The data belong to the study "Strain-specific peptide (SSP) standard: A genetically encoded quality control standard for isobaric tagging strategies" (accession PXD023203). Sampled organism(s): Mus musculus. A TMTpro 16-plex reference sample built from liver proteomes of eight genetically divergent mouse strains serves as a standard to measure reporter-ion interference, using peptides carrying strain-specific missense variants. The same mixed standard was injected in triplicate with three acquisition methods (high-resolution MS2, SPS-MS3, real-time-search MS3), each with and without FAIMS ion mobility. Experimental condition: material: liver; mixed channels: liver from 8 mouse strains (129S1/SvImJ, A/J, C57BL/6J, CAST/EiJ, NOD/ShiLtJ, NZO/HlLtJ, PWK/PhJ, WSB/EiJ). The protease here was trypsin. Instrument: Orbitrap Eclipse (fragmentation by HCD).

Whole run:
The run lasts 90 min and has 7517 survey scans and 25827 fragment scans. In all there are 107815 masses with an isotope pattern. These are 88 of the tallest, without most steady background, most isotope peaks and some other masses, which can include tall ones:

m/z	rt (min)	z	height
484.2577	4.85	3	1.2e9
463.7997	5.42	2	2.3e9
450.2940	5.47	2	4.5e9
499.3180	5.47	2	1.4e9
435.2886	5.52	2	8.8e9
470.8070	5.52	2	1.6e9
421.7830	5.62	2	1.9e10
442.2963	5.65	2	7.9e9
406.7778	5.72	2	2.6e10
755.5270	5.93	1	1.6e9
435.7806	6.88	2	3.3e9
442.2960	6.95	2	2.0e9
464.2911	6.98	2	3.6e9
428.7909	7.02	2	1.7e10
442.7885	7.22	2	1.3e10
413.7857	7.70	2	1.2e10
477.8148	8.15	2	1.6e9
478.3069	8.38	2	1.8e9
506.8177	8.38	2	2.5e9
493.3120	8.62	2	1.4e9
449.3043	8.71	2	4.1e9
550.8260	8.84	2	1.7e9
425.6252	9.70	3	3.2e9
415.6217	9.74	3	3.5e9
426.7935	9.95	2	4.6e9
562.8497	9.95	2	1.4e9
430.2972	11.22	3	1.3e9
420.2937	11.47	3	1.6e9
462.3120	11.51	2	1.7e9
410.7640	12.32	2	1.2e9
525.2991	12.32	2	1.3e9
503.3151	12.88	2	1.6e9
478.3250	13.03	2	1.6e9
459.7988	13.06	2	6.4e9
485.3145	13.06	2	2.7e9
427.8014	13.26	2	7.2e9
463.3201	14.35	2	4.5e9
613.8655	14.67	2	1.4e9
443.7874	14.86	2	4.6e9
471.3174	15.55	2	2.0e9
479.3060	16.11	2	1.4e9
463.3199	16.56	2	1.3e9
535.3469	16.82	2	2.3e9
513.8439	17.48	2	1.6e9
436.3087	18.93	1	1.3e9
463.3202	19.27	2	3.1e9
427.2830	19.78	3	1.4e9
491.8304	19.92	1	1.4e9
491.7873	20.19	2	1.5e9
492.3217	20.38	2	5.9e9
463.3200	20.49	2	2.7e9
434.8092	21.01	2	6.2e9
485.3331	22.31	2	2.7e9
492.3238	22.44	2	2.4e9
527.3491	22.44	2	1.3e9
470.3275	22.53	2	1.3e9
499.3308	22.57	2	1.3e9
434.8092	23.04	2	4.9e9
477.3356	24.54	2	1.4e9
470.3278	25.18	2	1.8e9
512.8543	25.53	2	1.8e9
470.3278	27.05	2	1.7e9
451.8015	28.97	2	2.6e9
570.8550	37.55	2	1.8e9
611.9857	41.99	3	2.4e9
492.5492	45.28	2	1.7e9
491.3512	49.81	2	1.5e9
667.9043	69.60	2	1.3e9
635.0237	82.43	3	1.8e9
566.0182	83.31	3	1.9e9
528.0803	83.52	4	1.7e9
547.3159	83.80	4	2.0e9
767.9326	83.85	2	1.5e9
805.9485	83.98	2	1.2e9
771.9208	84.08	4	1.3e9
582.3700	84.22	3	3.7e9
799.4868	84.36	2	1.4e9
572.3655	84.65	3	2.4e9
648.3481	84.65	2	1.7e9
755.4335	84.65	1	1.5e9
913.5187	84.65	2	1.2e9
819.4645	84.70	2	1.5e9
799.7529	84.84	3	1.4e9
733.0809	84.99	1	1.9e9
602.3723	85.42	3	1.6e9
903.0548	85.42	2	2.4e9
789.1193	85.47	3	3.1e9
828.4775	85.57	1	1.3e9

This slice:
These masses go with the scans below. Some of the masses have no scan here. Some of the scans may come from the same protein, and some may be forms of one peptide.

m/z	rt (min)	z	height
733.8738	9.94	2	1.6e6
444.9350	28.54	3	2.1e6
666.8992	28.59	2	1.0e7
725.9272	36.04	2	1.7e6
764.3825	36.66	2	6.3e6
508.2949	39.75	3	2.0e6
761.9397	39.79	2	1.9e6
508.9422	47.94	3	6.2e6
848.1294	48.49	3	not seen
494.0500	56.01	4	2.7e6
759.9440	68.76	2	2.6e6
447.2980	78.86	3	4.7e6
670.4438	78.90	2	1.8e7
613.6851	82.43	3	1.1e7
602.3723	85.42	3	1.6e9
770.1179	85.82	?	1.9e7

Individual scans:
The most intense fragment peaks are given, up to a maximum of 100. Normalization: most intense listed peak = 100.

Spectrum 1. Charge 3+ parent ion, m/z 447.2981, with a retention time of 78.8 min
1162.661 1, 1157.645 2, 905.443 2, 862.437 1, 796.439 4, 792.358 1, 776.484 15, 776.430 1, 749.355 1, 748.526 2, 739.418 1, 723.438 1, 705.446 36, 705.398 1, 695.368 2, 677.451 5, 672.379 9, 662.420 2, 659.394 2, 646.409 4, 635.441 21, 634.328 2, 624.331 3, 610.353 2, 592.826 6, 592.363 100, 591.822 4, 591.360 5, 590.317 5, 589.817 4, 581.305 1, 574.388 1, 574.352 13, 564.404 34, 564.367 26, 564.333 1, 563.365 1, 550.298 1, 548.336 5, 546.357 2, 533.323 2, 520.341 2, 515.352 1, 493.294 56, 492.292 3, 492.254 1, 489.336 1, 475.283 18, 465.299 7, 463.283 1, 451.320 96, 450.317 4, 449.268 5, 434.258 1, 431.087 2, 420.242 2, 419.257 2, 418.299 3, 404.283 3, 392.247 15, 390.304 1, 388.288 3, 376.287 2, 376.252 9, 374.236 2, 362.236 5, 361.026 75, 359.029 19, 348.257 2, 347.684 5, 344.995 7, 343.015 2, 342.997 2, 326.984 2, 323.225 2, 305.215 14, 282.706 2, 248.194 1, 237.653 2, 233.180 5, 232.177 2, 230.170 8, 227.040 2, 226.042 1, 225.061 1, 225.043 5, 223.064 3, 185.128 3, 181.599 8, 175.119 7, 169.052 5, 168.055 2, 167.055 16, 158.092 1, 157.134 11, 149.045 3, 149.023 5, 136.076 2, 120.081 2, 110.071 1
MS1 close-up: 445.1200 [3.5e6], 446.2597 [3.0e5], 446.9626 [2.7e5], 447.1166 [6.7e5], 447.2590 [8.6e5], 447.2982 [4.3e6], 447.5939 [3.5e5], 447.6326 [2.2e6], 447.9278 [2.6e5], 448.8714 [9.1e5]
Peak identities:
| m/z | ion |
|---|---|
| 451.320 | y1 |
| 564.404 | y2 |
| 282.706 | y2++ |
| 635.441 | y3 |
| 748.526 | y4 |
| 392.247 | b1 |
| 493.294 | b2 |
| 592.363 | b3 |
| 705.446 | b4 |
| 776.484 | b5 |
| 475.283 | b2-H2O |
| 574.352 | b3-H2O |
| 465.299 | a2 |
| 564.367 | a3 |
| 677.451 | a4 |
| 157.134 | internal LA-CO |
| 185.128 | internal LA |
| 305.215 | whole tag |
Peptide: [TMTpro]-STVLALK[TMTpro]
Match confidence: strong
Source protein: L-xylulose reductase (Dcxr, Q91X52)

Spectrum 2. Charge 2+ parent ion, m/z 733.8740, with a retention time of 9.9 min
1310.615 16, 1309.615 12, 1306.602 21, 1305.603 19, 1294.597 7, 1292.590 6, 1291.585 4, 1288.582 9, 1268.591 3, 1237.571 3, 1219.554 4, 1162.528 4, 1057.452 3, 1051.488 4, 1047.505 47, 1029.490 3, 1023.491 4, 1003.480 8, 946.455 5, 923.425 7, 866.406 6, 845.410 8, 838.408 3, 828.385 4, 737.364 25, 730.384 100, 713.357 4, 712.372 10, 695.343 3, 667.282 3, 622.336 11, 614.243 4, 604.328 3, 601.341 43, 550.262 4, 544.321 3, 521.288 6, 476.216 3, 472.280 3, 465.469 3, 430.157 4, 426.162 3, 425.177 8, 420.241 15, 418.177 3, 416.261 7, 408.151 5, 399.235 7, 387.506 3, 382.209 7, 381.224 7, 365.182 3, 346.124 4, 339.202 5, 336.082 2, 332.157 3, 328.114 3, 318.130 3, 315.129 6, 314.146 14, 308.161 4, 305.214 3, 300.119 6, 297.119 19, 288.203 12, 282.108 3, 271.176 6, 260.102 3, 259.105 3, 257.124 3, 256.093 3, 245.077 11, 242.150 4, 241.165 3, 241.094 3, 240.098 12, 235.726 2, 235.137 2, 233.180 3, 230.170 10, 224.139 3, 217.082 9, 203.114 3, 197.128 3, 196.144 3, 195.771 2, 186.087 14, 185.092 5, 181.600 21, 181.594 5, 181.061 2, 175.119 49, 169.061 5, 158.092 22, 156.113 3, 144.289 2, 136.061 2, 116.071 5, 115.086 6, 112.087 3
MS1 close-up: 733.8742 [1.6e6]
Peak identities:
| m/z | ion |
|---|---|
| 175.119 | y1 |
| 288.203 | y2 |
| 416.261 | y3 |
| 544.321 | y4 |
| 601.341 | y5 |
| 730.384 | y6 |
| 845.410 | y7 |
| 946.455 | y8 |
| 1047.505 | y9 |
| 420.241 | b1 |
| 521.288 | b2 |
| 622.336 | b3 |
| 737.364 | b4 |
| 866.406 | b5 |
| 923.425 | b6 |
| 1051.488 | b7 |
| 158.092 | y1-NH3 |
| 271.176 | y2-NH3 |
| 399.235 | y3-NH3 |
| 712.372 | y6-H2O |
| 713.357 | y6-NH3 |
| 828.385 | y7-NH3 |
| 1029.490 | y9-H2O |
| 604.328 | b3-H2O |
| 1162.528 | b8-NH3 |
| 838.408 | a5 |
| 1023.491 | a7 |
| 186.087 | internal GQ |
| 217.082 | internal TD |
| 242.150 | internal QL |
| 245.077 | internal DE |
| 257.124 | internal QQ |
| 297.119 | internal EGQ-H2O |
| 300.119 | internal TTD-H2O |
| 314.146 | internal GQQ |
| 315.129 | internal EGQ |
| 318.130 | internal TTD |
| 328.114 | internal TDE-H2O |
| 346.124 | internal TDE |
| 430.157 | internal DEGQ |
| 112.087 | R-NH3 immonium |
| 305.214 | whole tag |
Peptide: [TMTpro]-DTTDEGQQLR
Match confidence: very strong
Source protein: Translation initiation factor eIF2B subunit epsilon (Eif2b5, Q8CHW4)

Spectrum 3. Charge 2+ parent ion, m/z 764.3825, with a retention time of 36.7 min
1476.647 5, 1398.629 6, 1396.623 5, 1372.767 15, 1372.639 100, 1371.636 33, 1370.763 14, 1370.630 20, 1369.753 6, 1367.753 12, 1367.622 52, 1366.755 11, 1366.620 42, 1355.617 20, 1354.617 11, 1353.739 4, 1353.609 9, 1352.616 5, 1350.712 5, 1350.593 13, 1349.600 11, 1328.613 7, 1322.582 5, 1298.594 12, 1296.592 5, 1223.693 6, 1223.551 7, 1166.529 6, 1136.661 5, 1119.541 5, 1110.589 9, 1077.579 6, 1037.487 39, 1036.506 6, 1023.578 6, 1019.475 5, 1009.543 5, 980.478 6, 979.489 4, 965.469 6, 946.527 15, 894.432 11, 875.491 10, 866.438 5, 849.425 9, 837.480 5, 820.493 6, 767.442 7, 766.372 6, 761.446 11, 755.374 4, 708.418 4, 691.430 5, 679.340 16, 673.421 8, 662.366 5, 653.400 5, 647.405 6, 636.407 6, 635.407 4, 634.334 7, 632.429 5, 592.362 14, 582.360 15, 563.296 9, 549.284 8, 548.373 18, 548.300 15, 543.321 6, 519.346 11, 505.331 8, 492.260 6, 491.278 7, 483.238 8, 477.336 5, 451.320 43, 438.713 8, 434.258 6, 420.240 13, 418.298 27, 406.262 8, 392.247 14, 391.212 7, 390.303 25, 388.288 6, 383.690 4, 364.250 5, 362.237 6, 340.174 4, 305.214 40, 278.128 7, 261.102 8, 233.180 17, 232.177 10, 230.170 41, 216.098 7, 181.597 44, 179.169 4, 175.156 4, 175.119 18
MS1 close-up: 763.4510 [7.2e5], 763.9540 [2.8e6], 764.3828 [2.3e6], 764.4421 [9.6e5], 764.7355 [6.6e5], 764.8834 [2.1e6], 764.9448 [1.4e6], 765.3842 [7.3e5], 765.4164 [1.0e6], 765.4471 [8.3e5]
Peak identities:
| m/z | ion |
|---|---|
| 175.119 | y1 |
| 278.128 | y2 |
| 391.212 | y3 |
| 492.260 | y4 |
| 563.296 | y5 |
| 634.334 | y6 |
| 849.425 | y8 |
| 1037.487 | y10 |
| 1166.529 | y11 |
| 362.237 | b1 |
| 491.278 | b2 |
| 548.300 | b3 |
| 679.340 | b4 |
| 766.372 | b5 |
| 894.432 | b6 |
| 965.469 | b7 |
| 1036.506 | b8 |
| 261.102 | y2-NH3 |
| 1019.475 | b8-NH3 |
| 1119.541 | b9-H2O |
| 866.438 | a6 |
| 755.374 | p-H2O++ |
| 305.214 | whole tag |
Peptide: [TMTpro]-GEGMSQAATICR
Match confidence: very strong
Source protein: Fumarylacetoacetase (Fah, P35505)

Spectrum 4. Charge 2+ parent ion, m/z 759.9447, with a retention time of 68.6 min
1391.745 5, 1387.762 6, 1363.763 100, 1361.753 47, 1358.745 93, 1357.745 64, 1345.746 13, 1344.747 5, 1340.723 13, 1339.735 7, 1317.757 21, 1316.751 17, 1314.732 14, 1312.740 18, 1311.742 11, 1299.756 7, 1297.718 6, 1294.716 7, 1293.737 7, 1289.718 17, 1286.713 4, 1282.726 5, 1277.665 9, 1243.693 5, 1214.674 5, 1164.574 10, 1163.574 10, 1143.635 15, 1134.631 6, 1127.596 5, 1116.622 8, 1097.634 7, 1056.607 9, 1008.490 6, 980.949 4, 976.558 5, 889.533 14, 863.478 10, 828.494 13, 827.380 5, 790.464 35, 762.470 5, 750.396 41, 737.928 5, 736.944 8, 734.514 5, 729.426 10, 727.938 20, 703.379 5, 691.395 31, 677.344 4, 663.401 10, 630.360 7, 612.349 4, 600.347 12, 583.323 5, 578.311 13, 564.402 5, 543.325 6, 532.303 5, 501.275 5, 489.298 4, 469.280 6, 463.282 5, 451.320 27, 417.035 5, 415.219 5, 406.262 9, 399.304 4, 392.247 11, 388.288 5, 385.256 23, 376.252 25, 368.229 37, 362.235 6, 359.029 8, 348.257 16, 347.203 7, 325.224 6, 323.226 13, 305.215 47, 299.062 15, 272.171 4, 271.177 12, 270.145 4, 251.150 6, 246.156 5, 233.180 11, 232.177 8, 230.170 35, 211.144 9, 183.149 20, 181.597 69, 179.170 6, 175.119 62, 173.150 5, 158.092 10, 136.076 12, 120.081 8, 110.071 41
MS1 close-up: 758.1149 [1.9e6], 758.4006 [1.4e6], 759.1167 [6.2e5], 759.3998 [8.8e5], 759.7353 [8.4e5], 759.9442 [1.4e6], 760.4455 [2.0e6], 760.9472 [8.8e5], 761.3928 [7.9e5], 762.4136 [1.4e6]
Peak identities:
| m/z | ion |
|---|---|
| 175.119 | y1 |
| 385.256 | y3 |
| 543.325 | y5 |
| 630.360 | y6 |
| 729.426 | y7 |
| 828.494 | y8 |
| 1056.607 | y10 |
| 1143.635 | y11 |
| 376.252 | b1 |
| 463.282 | b2 |
| 578.311 | b3 |
| 691.395 | b4 |
| 790.464 | b5 |
| 889.533 | b6 |
| 976.558 | b7 |
| 1134.631 | b9 |
| 158.092 | y1-NH3 |
| 271.177 | y2-NH3 |
| 368.229 | y3-NH3 |
| 469.280 | y4-NH3 |
| 612.349 | y6-H2O |
| 1116.622 | b9-H2O |
| 348.257 | a1 |
| 663.401 | a4 |
| 762.470 | a5 |
| 415.219 | internal SS[Formyl]IV |
| 305.215 | whole tag |
Peptide: [TMTpro]-ASS[Formyl]IVVSGTPIR
Match confidence: strong
Source protein: Fumarylacetoacetase (Fah, P35505)

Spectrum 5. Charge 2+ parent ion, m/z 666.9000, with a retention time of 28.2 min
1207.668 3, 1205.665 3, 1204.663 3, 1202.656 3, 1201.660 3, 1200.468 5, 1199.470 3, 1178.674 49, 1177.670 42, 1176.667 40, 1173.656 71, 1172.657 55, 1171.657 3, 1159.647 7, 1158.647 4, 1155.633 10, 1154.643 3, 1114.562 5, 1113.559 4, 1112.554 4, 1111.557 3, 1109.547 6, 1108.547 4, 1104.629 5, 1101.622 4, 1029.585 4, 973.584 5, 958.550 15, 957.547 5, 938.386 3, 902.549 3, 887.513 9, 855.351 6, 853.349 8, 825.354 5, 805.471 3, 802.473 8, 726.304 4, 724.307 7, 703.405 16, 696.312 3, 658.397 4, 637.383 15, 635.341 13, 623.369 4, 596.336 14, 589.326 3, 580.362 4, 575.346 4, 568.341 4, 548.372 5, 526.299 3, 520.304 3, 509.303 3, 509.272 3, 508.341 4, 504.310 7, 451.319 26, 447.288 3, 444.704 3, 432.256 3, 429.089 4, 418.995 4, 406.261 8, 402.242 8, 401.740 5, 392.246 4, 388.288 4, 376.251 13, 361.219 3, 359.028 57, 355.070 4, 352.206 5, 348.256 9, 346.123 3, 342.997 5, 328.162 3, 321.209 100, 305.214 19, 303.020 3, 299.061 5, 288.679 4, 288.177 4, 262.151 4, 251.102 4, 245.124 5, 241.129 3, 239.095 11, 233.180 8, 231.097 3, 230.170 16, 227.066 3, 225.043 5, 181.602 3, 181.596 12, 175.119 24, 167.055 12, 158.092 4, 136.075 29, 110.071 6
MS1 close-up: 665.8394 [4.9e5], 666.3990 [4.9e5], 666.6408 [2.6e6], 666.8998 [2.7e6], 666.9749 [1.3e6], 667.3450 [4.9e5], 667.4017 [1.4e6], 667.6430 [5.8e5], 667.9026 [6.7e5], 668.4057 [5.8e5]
Peak identities:
| m/z | ion |
|---|---|
| 175.119 | y1 |
| 262.151 | y2 |
| 361.219 | y3 |
| 432.256 | y4 |
| 957.547 | y10 |
| 376.251 | b1 |
| 447.288 | b2 |
| 504.310 | b3 |
| 575.346 | b4 |
| 703.405 | b5 |
| 802.473 | b6 |
| 158.092 | y1-NH3 |
| 245.124 | y2-NH3 |
| 348.256 | a1 |
| 305.214 | whole tag |
Peptide: [TMTpro]-AAGAQVVAVSR
Match confidence: strong
Source protein: L-xylulose reductase (Dcxr, Q91X52)

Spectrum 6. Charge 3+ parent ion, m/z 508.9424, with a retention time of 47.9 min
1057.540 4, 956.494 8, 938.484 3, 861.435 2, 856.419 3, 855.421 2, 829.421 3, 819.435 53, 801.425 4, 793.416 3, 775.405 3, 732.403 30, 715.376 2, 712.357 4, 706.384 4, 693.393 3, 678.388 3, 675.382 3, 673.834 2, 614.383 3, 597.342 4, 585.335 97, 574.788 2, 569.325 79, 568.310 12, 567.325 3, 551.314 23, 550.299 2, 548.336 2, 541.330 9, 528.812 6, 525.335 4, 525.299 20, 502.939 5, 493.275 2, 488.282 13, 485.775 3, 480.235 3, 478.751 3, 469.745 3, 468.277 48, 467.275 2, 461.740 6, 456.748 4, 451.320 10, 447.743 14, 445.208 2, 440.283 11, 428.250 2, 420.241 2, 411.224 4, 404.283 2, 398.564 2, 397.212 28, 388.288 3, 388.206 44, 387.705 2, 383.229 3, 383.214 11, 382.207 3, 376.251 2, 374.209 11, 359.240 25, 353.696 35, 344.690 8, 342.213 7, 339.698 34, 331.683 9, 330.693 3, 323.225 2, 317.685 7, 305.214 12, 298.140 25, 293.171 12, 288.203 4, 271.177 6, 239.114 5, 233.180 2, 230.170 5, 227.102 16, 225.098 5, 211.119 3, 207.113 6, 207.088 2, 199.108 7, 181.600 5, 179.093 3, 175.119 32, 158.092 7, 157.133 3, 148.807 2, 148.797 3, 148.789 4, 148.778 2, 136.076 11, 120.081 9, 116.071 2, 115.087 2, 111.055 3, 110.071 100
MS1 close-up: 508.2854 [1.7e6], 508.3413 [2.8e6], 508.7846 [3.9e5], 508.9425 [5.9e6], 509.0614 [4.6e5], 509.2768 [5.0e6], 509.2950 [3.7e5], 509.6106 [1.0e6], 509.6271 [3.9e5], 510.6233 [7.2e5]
Peak identities:
| m/z | ion |
|---|---|
| 175.119 | y1 |
| 288.203 | y2 |
| 359.240 | y3 |
| 488.282 | y4 |
| 585.335 | y5 |
| 293.171 | y5++ |
| 732.403 | y6 |
| 819.435 | y7 |
| 956.494 | y8 |
| 478.751 | y8++ |
| 1057.540 | y9 |
| 468.277 | b1 |
| 569.325 | b2 |
| 706.384 | b3 |
| 353.696 | b3++ |
| 793.416 | b4 |
| 397.212 | b4++ |
| 158.092 | y1-NH3 |
| 271.177 | y2-NH3 |
| 342.213 | y3-NH3 |
| 567.325 | y5-H2O |
| 568.310 | y5-NH3 |
| 715.376 | y6-NH3 |
| 801.425 | y7-H2O |
| 938.484 | y8-H2O |
| 469.745 | y8-H2O++ |
| 551.314 | b2-H2O |
| 344.690 | b3-H2O++ |
| 775.405 | b4-H2O |
| 388.206 | b4-H2O++ |
| 461.740 | b5-H2O++ |
| 574.788 | b7-H2O++ |
| 440.283 | a1 |
| 541.330 | a2 |
| 678.388 | a3 |
| 502.939 | p-H2O+++ |
| 199.108 | internal PE-CO |
| 207.088 | internal HS-H2O |
| 211.119 | internal TH-CO |
| 225.098 | internal HS |
| 227.102 | internal PE |
| 239.114 | internal TH |
| 298.140 | internal PEA |
| 411.224 | internal PEAL |
| 445.208 | internal FPEA |
| 110.071 | H immonium |
| 120.081 | F immonium |
| 136.076 | Y immonium |
| 305.214 | whole tag |
Peptide: [TMTpro]-YTHSFPEALR
Match confidence: very strong
Source protein: NAD kinase 2, mitochondrial (Nadk2, Q8C5H8)

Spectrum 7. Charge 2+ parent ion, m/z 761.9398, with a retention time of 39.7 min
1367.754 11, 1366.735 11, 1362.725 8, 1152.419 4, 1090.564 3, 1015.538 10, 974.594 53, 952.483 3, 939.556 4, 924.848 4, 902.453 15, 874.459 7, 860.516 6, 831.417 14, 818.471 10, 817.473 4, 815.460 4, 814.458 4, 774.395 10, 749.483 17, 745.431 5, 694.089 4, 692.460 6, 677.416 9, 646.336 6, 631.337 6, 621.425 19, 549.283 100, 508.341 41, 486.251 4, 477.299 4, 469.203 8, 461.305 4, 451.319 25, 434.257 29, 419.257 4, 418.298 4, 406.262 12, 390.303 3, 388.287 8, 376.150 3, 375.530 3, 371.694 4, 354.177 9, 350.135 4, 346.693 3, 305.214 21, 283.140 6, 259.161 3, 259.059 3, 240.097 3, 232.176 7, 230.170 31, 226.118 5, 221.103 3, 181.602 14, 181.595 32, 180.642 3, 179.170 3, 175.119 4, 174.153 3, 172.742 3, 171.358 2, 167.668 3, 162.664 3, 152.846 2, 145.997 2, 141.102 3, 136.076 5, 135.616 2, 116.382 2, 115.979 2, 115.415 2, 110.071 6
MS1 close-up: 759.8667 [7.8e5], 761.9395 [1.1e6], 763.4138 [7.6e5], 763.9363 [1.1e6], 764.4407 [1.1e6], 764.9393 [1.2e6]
Peak identities:
| m/z | ion |
|---|---|
| 451.319 | y1 |
| 508.341 | y2 |
| 621.425 | y3 |
| 692.460 | y4 |
| 749.483 | y5 |
| 974.594 | y7 |
| 434.257 | b1 |
| 549.283 | b2 |
| 646.336 | b3 |
| 774.395 | b4 |
| 831.417 | b5 |
| 902.453 | b6 |
| 1015.538 | b7 |
| 860.516 | y6-NH3 |
| 406.262 | a1 |
| 874.459 | a6 |
| 226.118 | internal PQ |
| 283.140 | internal PQG |
| 354.177 | internal PQGA |
| 305.214 | whole tag |
Peptide: [TMTpro]-EDPQGALGK[TMTpro]
Match confidence: very strong
Source protein: Epiplakin (Eppk1, Q8R0W0)

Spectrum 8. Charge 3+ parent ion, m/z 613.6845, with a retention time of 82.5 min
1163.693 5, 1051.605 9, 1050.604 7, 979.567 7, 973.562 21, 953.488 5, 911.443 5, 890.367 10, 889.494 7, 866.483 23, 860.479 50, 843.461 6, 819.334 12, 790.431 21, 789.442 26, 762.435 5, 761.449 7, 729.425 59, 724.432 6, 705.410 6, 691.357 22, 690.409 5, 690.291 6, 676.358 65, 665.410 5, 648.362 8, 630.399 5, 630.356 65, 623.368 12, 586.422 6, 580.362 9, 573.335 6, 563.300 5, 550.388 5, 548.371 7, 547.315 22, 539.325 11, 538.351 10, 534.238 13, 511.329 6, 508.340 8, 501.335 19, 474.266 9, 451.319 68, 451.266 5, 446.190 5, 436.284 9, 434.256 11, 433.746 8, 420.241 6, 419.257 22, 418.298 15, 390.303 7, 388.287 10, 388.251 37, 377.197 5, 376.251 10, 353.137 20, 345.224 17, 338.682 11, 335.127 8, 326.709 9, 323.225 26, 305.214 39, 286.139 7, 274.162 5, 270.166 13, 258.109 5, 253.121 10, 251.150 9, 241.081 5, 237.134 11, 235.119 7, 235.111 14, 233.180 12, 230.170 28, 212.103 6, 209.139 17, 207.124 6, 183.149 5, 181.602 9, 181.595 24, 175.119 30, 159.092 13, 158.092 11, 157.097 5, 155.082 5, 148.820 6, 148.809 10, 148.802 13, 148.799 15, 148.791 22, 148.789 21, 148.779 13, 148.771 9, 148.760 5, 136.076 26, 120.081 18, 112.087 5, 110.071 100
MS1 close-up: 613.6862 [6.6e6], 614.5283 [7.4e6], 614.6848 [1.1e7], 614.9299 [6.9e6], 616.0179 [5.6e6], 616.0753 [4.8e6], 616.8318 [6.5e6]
Peak identities:
| m/z | ion |
|---|---|
| 175.119 | y1 |
| 345.224 | y3 |
| 474.266 | y4 |
| 573.335 | y5 |
| 630.356 | y6 |
| 729.425 | y7 |
| 866.483 | y8 |
| 433.746 | y8++ |
| 979.567 | y9 |
| 1050.604 | y10 |
| 1163.693 | y11 |
| 419.257 | b1 |
| 547.315 | b2 |
| 676.358 | b3 |
| 789.442 | b4 |
| 860.479 | b5 |
| 973.562 | b6 |
| 158.092 | y1-NH3 |
| 648.362 | a3 |
| 761.449 | a4 |
| 286.139 | internal GVE |
| 110.071 | H immonium |
| 112.087 | R-NH3 immonium |
| 305.214 | whole tag |
| 1051.605 | y10 isotope |
Peptide: [TMTpro]-NQELALHVGVELGR
Match confidence: very strong
Source protein: Glycerate kinase (Glyctk, Q8QZY2)

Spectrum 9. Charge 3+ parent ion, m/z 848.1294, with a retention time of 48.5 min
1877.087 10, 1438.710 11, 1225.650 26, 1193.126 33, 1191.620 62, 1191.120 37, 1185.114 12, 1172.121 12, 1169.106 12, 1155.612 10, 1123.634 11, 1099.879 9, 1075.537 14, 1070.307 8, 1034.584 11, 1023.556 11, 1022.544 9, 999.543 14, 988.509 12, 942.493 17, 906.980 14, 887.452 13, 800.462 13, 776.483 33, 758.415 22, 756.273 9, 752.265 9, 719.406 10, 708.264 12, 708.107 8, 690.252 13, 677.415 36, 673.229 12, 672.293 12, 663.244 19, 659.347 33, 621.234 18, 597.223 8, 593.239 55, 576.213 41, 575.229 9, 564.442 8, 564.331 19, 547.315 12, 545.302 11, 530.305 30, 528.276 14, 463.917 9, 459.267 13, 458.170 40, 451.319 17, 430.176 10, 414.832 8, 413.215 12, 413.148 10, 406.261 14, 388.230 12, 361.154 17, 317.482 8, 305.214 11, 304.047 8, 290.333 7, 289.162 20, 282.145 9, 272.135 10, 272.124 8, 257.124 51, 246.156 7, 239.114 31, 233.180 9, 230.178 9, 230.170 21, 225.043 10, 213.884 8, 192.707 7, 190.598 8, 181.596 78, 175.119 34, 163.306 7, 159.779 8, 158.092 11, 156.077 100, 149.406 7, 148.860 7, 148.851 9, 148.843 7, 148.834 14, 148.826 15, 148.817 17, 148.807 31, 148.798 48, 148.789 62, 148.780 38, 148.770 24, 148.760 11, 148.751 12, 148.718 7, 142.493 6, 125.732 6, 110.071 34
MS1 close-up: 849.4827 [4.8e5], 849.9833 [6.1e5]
Peak identities:
| m/z | ion |
|---|---|
| 175.119 | y1 |
| 246.156 | y2 |
| 545.302 | y5 |
| 800.462 | y8 |
| 1225.650 | y12 |
| 547.315 | b2 |
| 906.980 | b15++ |
| 942.493 | b16++ |
| 158.092 | y1-NH3 |
| 528.276 | y5-NH3 |
| 305.214 | whole tag |
Peptide: [TMTpro]-NQLGASTPSRPQAEAALPTTAR via the M+1 peak
Match confidence: strong
Source protein: Epiplakin (Eppk1, Q8R0W0)

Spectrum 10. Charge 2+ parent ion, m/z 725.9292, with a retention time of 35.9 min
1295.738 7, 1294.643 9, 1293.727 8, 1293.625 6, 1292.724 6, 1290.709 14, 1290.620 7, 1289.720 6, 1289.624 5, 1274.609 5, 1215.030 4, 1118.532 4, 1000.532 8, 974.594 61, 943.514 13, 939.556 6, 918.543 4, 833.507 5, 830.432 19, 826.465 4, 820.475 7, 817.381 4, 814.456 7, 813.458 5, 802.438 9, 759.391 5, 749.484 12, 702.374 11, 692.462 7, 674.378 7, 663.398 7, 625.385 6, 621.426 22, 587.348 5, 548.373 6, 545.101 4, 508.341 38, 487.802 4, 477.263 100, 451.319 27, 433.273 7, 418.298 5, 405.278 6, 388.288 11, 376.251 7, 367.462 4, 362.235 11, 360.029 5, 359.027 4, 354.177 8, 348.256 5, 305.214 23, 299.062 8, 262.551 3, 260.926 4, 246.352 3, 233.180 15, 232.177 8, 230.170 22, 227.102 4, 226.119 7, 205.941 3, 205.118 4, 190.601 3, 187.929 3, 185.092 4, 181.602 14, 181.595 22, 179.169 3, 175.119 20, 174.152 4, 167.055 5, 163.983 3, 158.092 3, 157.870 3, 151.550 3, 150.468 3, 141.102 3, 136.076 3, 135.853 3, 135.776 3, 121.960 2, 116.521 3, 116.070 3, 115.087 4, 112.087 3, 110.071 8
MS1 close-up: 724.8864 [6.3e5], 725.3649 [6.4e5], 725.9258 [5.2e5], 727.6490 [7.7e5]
Peak identities:
| m/z | ion |
|---|---|
| 451.319 | y1 |
| 508.341 | y2 |
| 621.426 | y3 |
| 692.462 | y4 |
| 749.484 | y5 |
| 974.594 | y7 |
| 487.802 | y7++ |
| 362.235 | b1 |
| 477.263 | b2 |
| 702.374 | b4 |
| 759.391 | b5 |
| 830.432 | b6 |
| 943.514 | b7 |
| 1000.532 | b8 |
| 674.378 | a4 |
| 802.438 | a6 |
| 226.119 | internal PQ |
| 354.177 | internal PQGA |
| 305.214 | whole tag |
Peptide: [TMTpro]-GDPQGALGK[TMTpro]
Match confidence: very strong
Source protein: Epiplakin (Eppk1, Q8R0W0)

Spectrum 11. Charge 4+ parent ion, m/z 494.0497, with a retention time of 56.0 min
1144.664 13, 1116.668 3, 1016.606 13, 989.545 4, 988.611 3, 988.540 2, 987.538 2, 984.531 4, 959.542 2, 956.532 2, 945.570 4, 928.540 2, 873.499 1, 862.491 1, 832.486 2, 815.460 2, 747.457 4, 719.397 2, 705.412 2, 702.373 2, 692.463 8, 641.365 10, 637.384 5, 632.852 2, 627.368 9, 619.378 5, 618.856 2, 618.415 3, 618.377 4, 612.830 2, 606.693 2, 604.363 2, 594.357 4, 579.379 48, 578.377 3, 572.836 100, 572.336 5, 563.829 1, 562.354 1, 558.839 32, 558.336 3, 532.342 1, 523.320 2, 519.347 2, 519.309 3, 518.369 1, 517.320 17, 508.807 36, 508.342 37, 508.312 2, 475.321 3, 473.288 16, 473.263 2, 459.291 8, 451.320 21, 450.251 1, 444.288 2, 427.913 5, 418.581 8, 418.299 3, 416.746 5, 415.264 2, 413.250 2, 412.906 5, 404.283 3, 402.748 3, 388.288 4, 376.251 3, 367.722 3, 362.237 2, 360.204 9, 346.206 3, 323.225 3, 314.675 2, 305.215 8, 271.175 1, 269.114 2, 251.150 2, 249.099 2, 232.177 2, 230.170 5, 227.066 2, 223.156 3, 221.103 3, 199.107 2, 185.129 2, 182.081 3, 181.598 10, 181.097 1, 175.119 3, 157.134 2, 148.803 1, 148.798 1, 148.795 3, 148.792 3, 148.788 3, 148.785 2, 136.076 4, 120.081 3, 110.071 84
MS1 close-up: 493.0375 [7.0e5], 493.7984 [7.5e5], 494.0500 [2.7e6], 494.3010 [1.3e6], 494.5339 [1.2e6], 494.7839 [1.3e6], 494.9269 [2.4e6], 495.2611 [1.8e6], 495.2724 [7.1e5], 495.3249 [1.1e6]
Peak identities:
| m/z | ion |
|---|---|
| 451.320 | y1 |
| 508.342 | y2 |
| 579.379 | y3 |
| 692.463 | y4 |
| 415.264 | y5++ |
| 719.397 | b3 |
| 360.204 | b3++ |
| 832.486 | b4 |
| 416.746 | b4++ |
| 945.570 | b5 |
| 473.288 | b5++ |
| 1016.606 | b6 |
| 508.807 | b6++ |
| 1144.664 | b7 |
| 572.836 | b7++ |
| 641.365 | b8++ |
| 427.913 | b8+++ |
| 619.378 | y9-NH3++ |
| 702.373 | b3-NH3 |
| 815.460 | b4-NH3 |
| 928.540 | b5-NH3 |
| 563.829 | b7-H2O++ |
| 632.852 | b8-NH3++ |
| 988.611 | a6 |
| 1116.668 | a7 |
| 157.134 | internal LA-CO |
| 185.129 | internal LA |
| 223.156 | internal HL-CO |
| 251.150 | internal HL |
| 110.071 | H immonium |
| 305.215 | whole tag |
Peptide: [TMTpro]-REELLAQHLAGK[TMTpro]
Match confidence: very strong
Source protein: Epiplakin (Eppk1, Q8R0W0)

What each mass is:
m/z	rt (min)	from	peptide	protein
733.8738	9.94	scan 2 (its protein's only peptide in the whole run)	[TMTpro]-DTTDEGQQLR	Eif2b5 (rests on one peptide)
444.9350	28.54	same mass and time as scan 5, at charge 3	[TMTpro]-AAGAQVVAVSR	Dcxr
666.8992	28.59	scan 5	[TMTpro]-AAGAQVVAVSR	Dcxr
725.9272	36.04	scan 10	[TMTpro]-GDPQGALGK[TMTpro]	Eppk1
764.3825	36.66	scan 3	[TMTpro]-GEGMSQAATICR	Fah
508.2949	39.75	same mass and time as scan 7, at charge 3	[TMTpro]-EDPQGALGK[TMTpro]	Eppk1
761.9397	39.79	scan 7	[TMTpro]-EDPQGALGK[TMTpro]	Eppk1
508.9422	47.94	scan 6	[TMTpro]-YTHSFPEALR	Nadk2
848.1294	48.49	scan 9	[TMTpro]-NQLGASTPSRPQAEAALPTTAR via the M+1 peak	Eppk1
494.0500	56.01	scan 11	[TMTpro]-REELLAQHLAGK[TMTpro]	Eppk1
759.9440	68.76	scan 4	[TMTpro]-ASS[Formyl]IVVSGTPIR	Fah
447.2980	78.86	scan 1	[TMTpro]-STVLALK[TMTpro]	Dcxr
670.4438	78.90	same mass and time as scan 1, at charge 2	[TMTpro]-STVLALK[TMTpro]	Dcxr
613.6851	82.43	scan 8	[TMTpro]-NQELALHVGVELGR	Glyctk
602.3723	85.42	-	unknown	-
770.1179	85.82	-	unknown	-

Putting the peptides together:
- Scans 1 and 5: 2 peptides of L-xylulose reductase (Dcxr, Q91X52). These scans cover residues 22-39 of its 244 residues.
- Scans 3 and 4: 2 peptides of Fumarylacetoacetase (Fah, P35505). These scans cover residues 163-174 and 305-316 of its 419 residues.
- Scans 7, 9, 10 and 11: 4 peptides of Epiplakin (Eppk1, Q8R0W0). These scans cover residues 27-48, 2511-2519, 2660-2671 and 6116-6124 of its 6548 residues.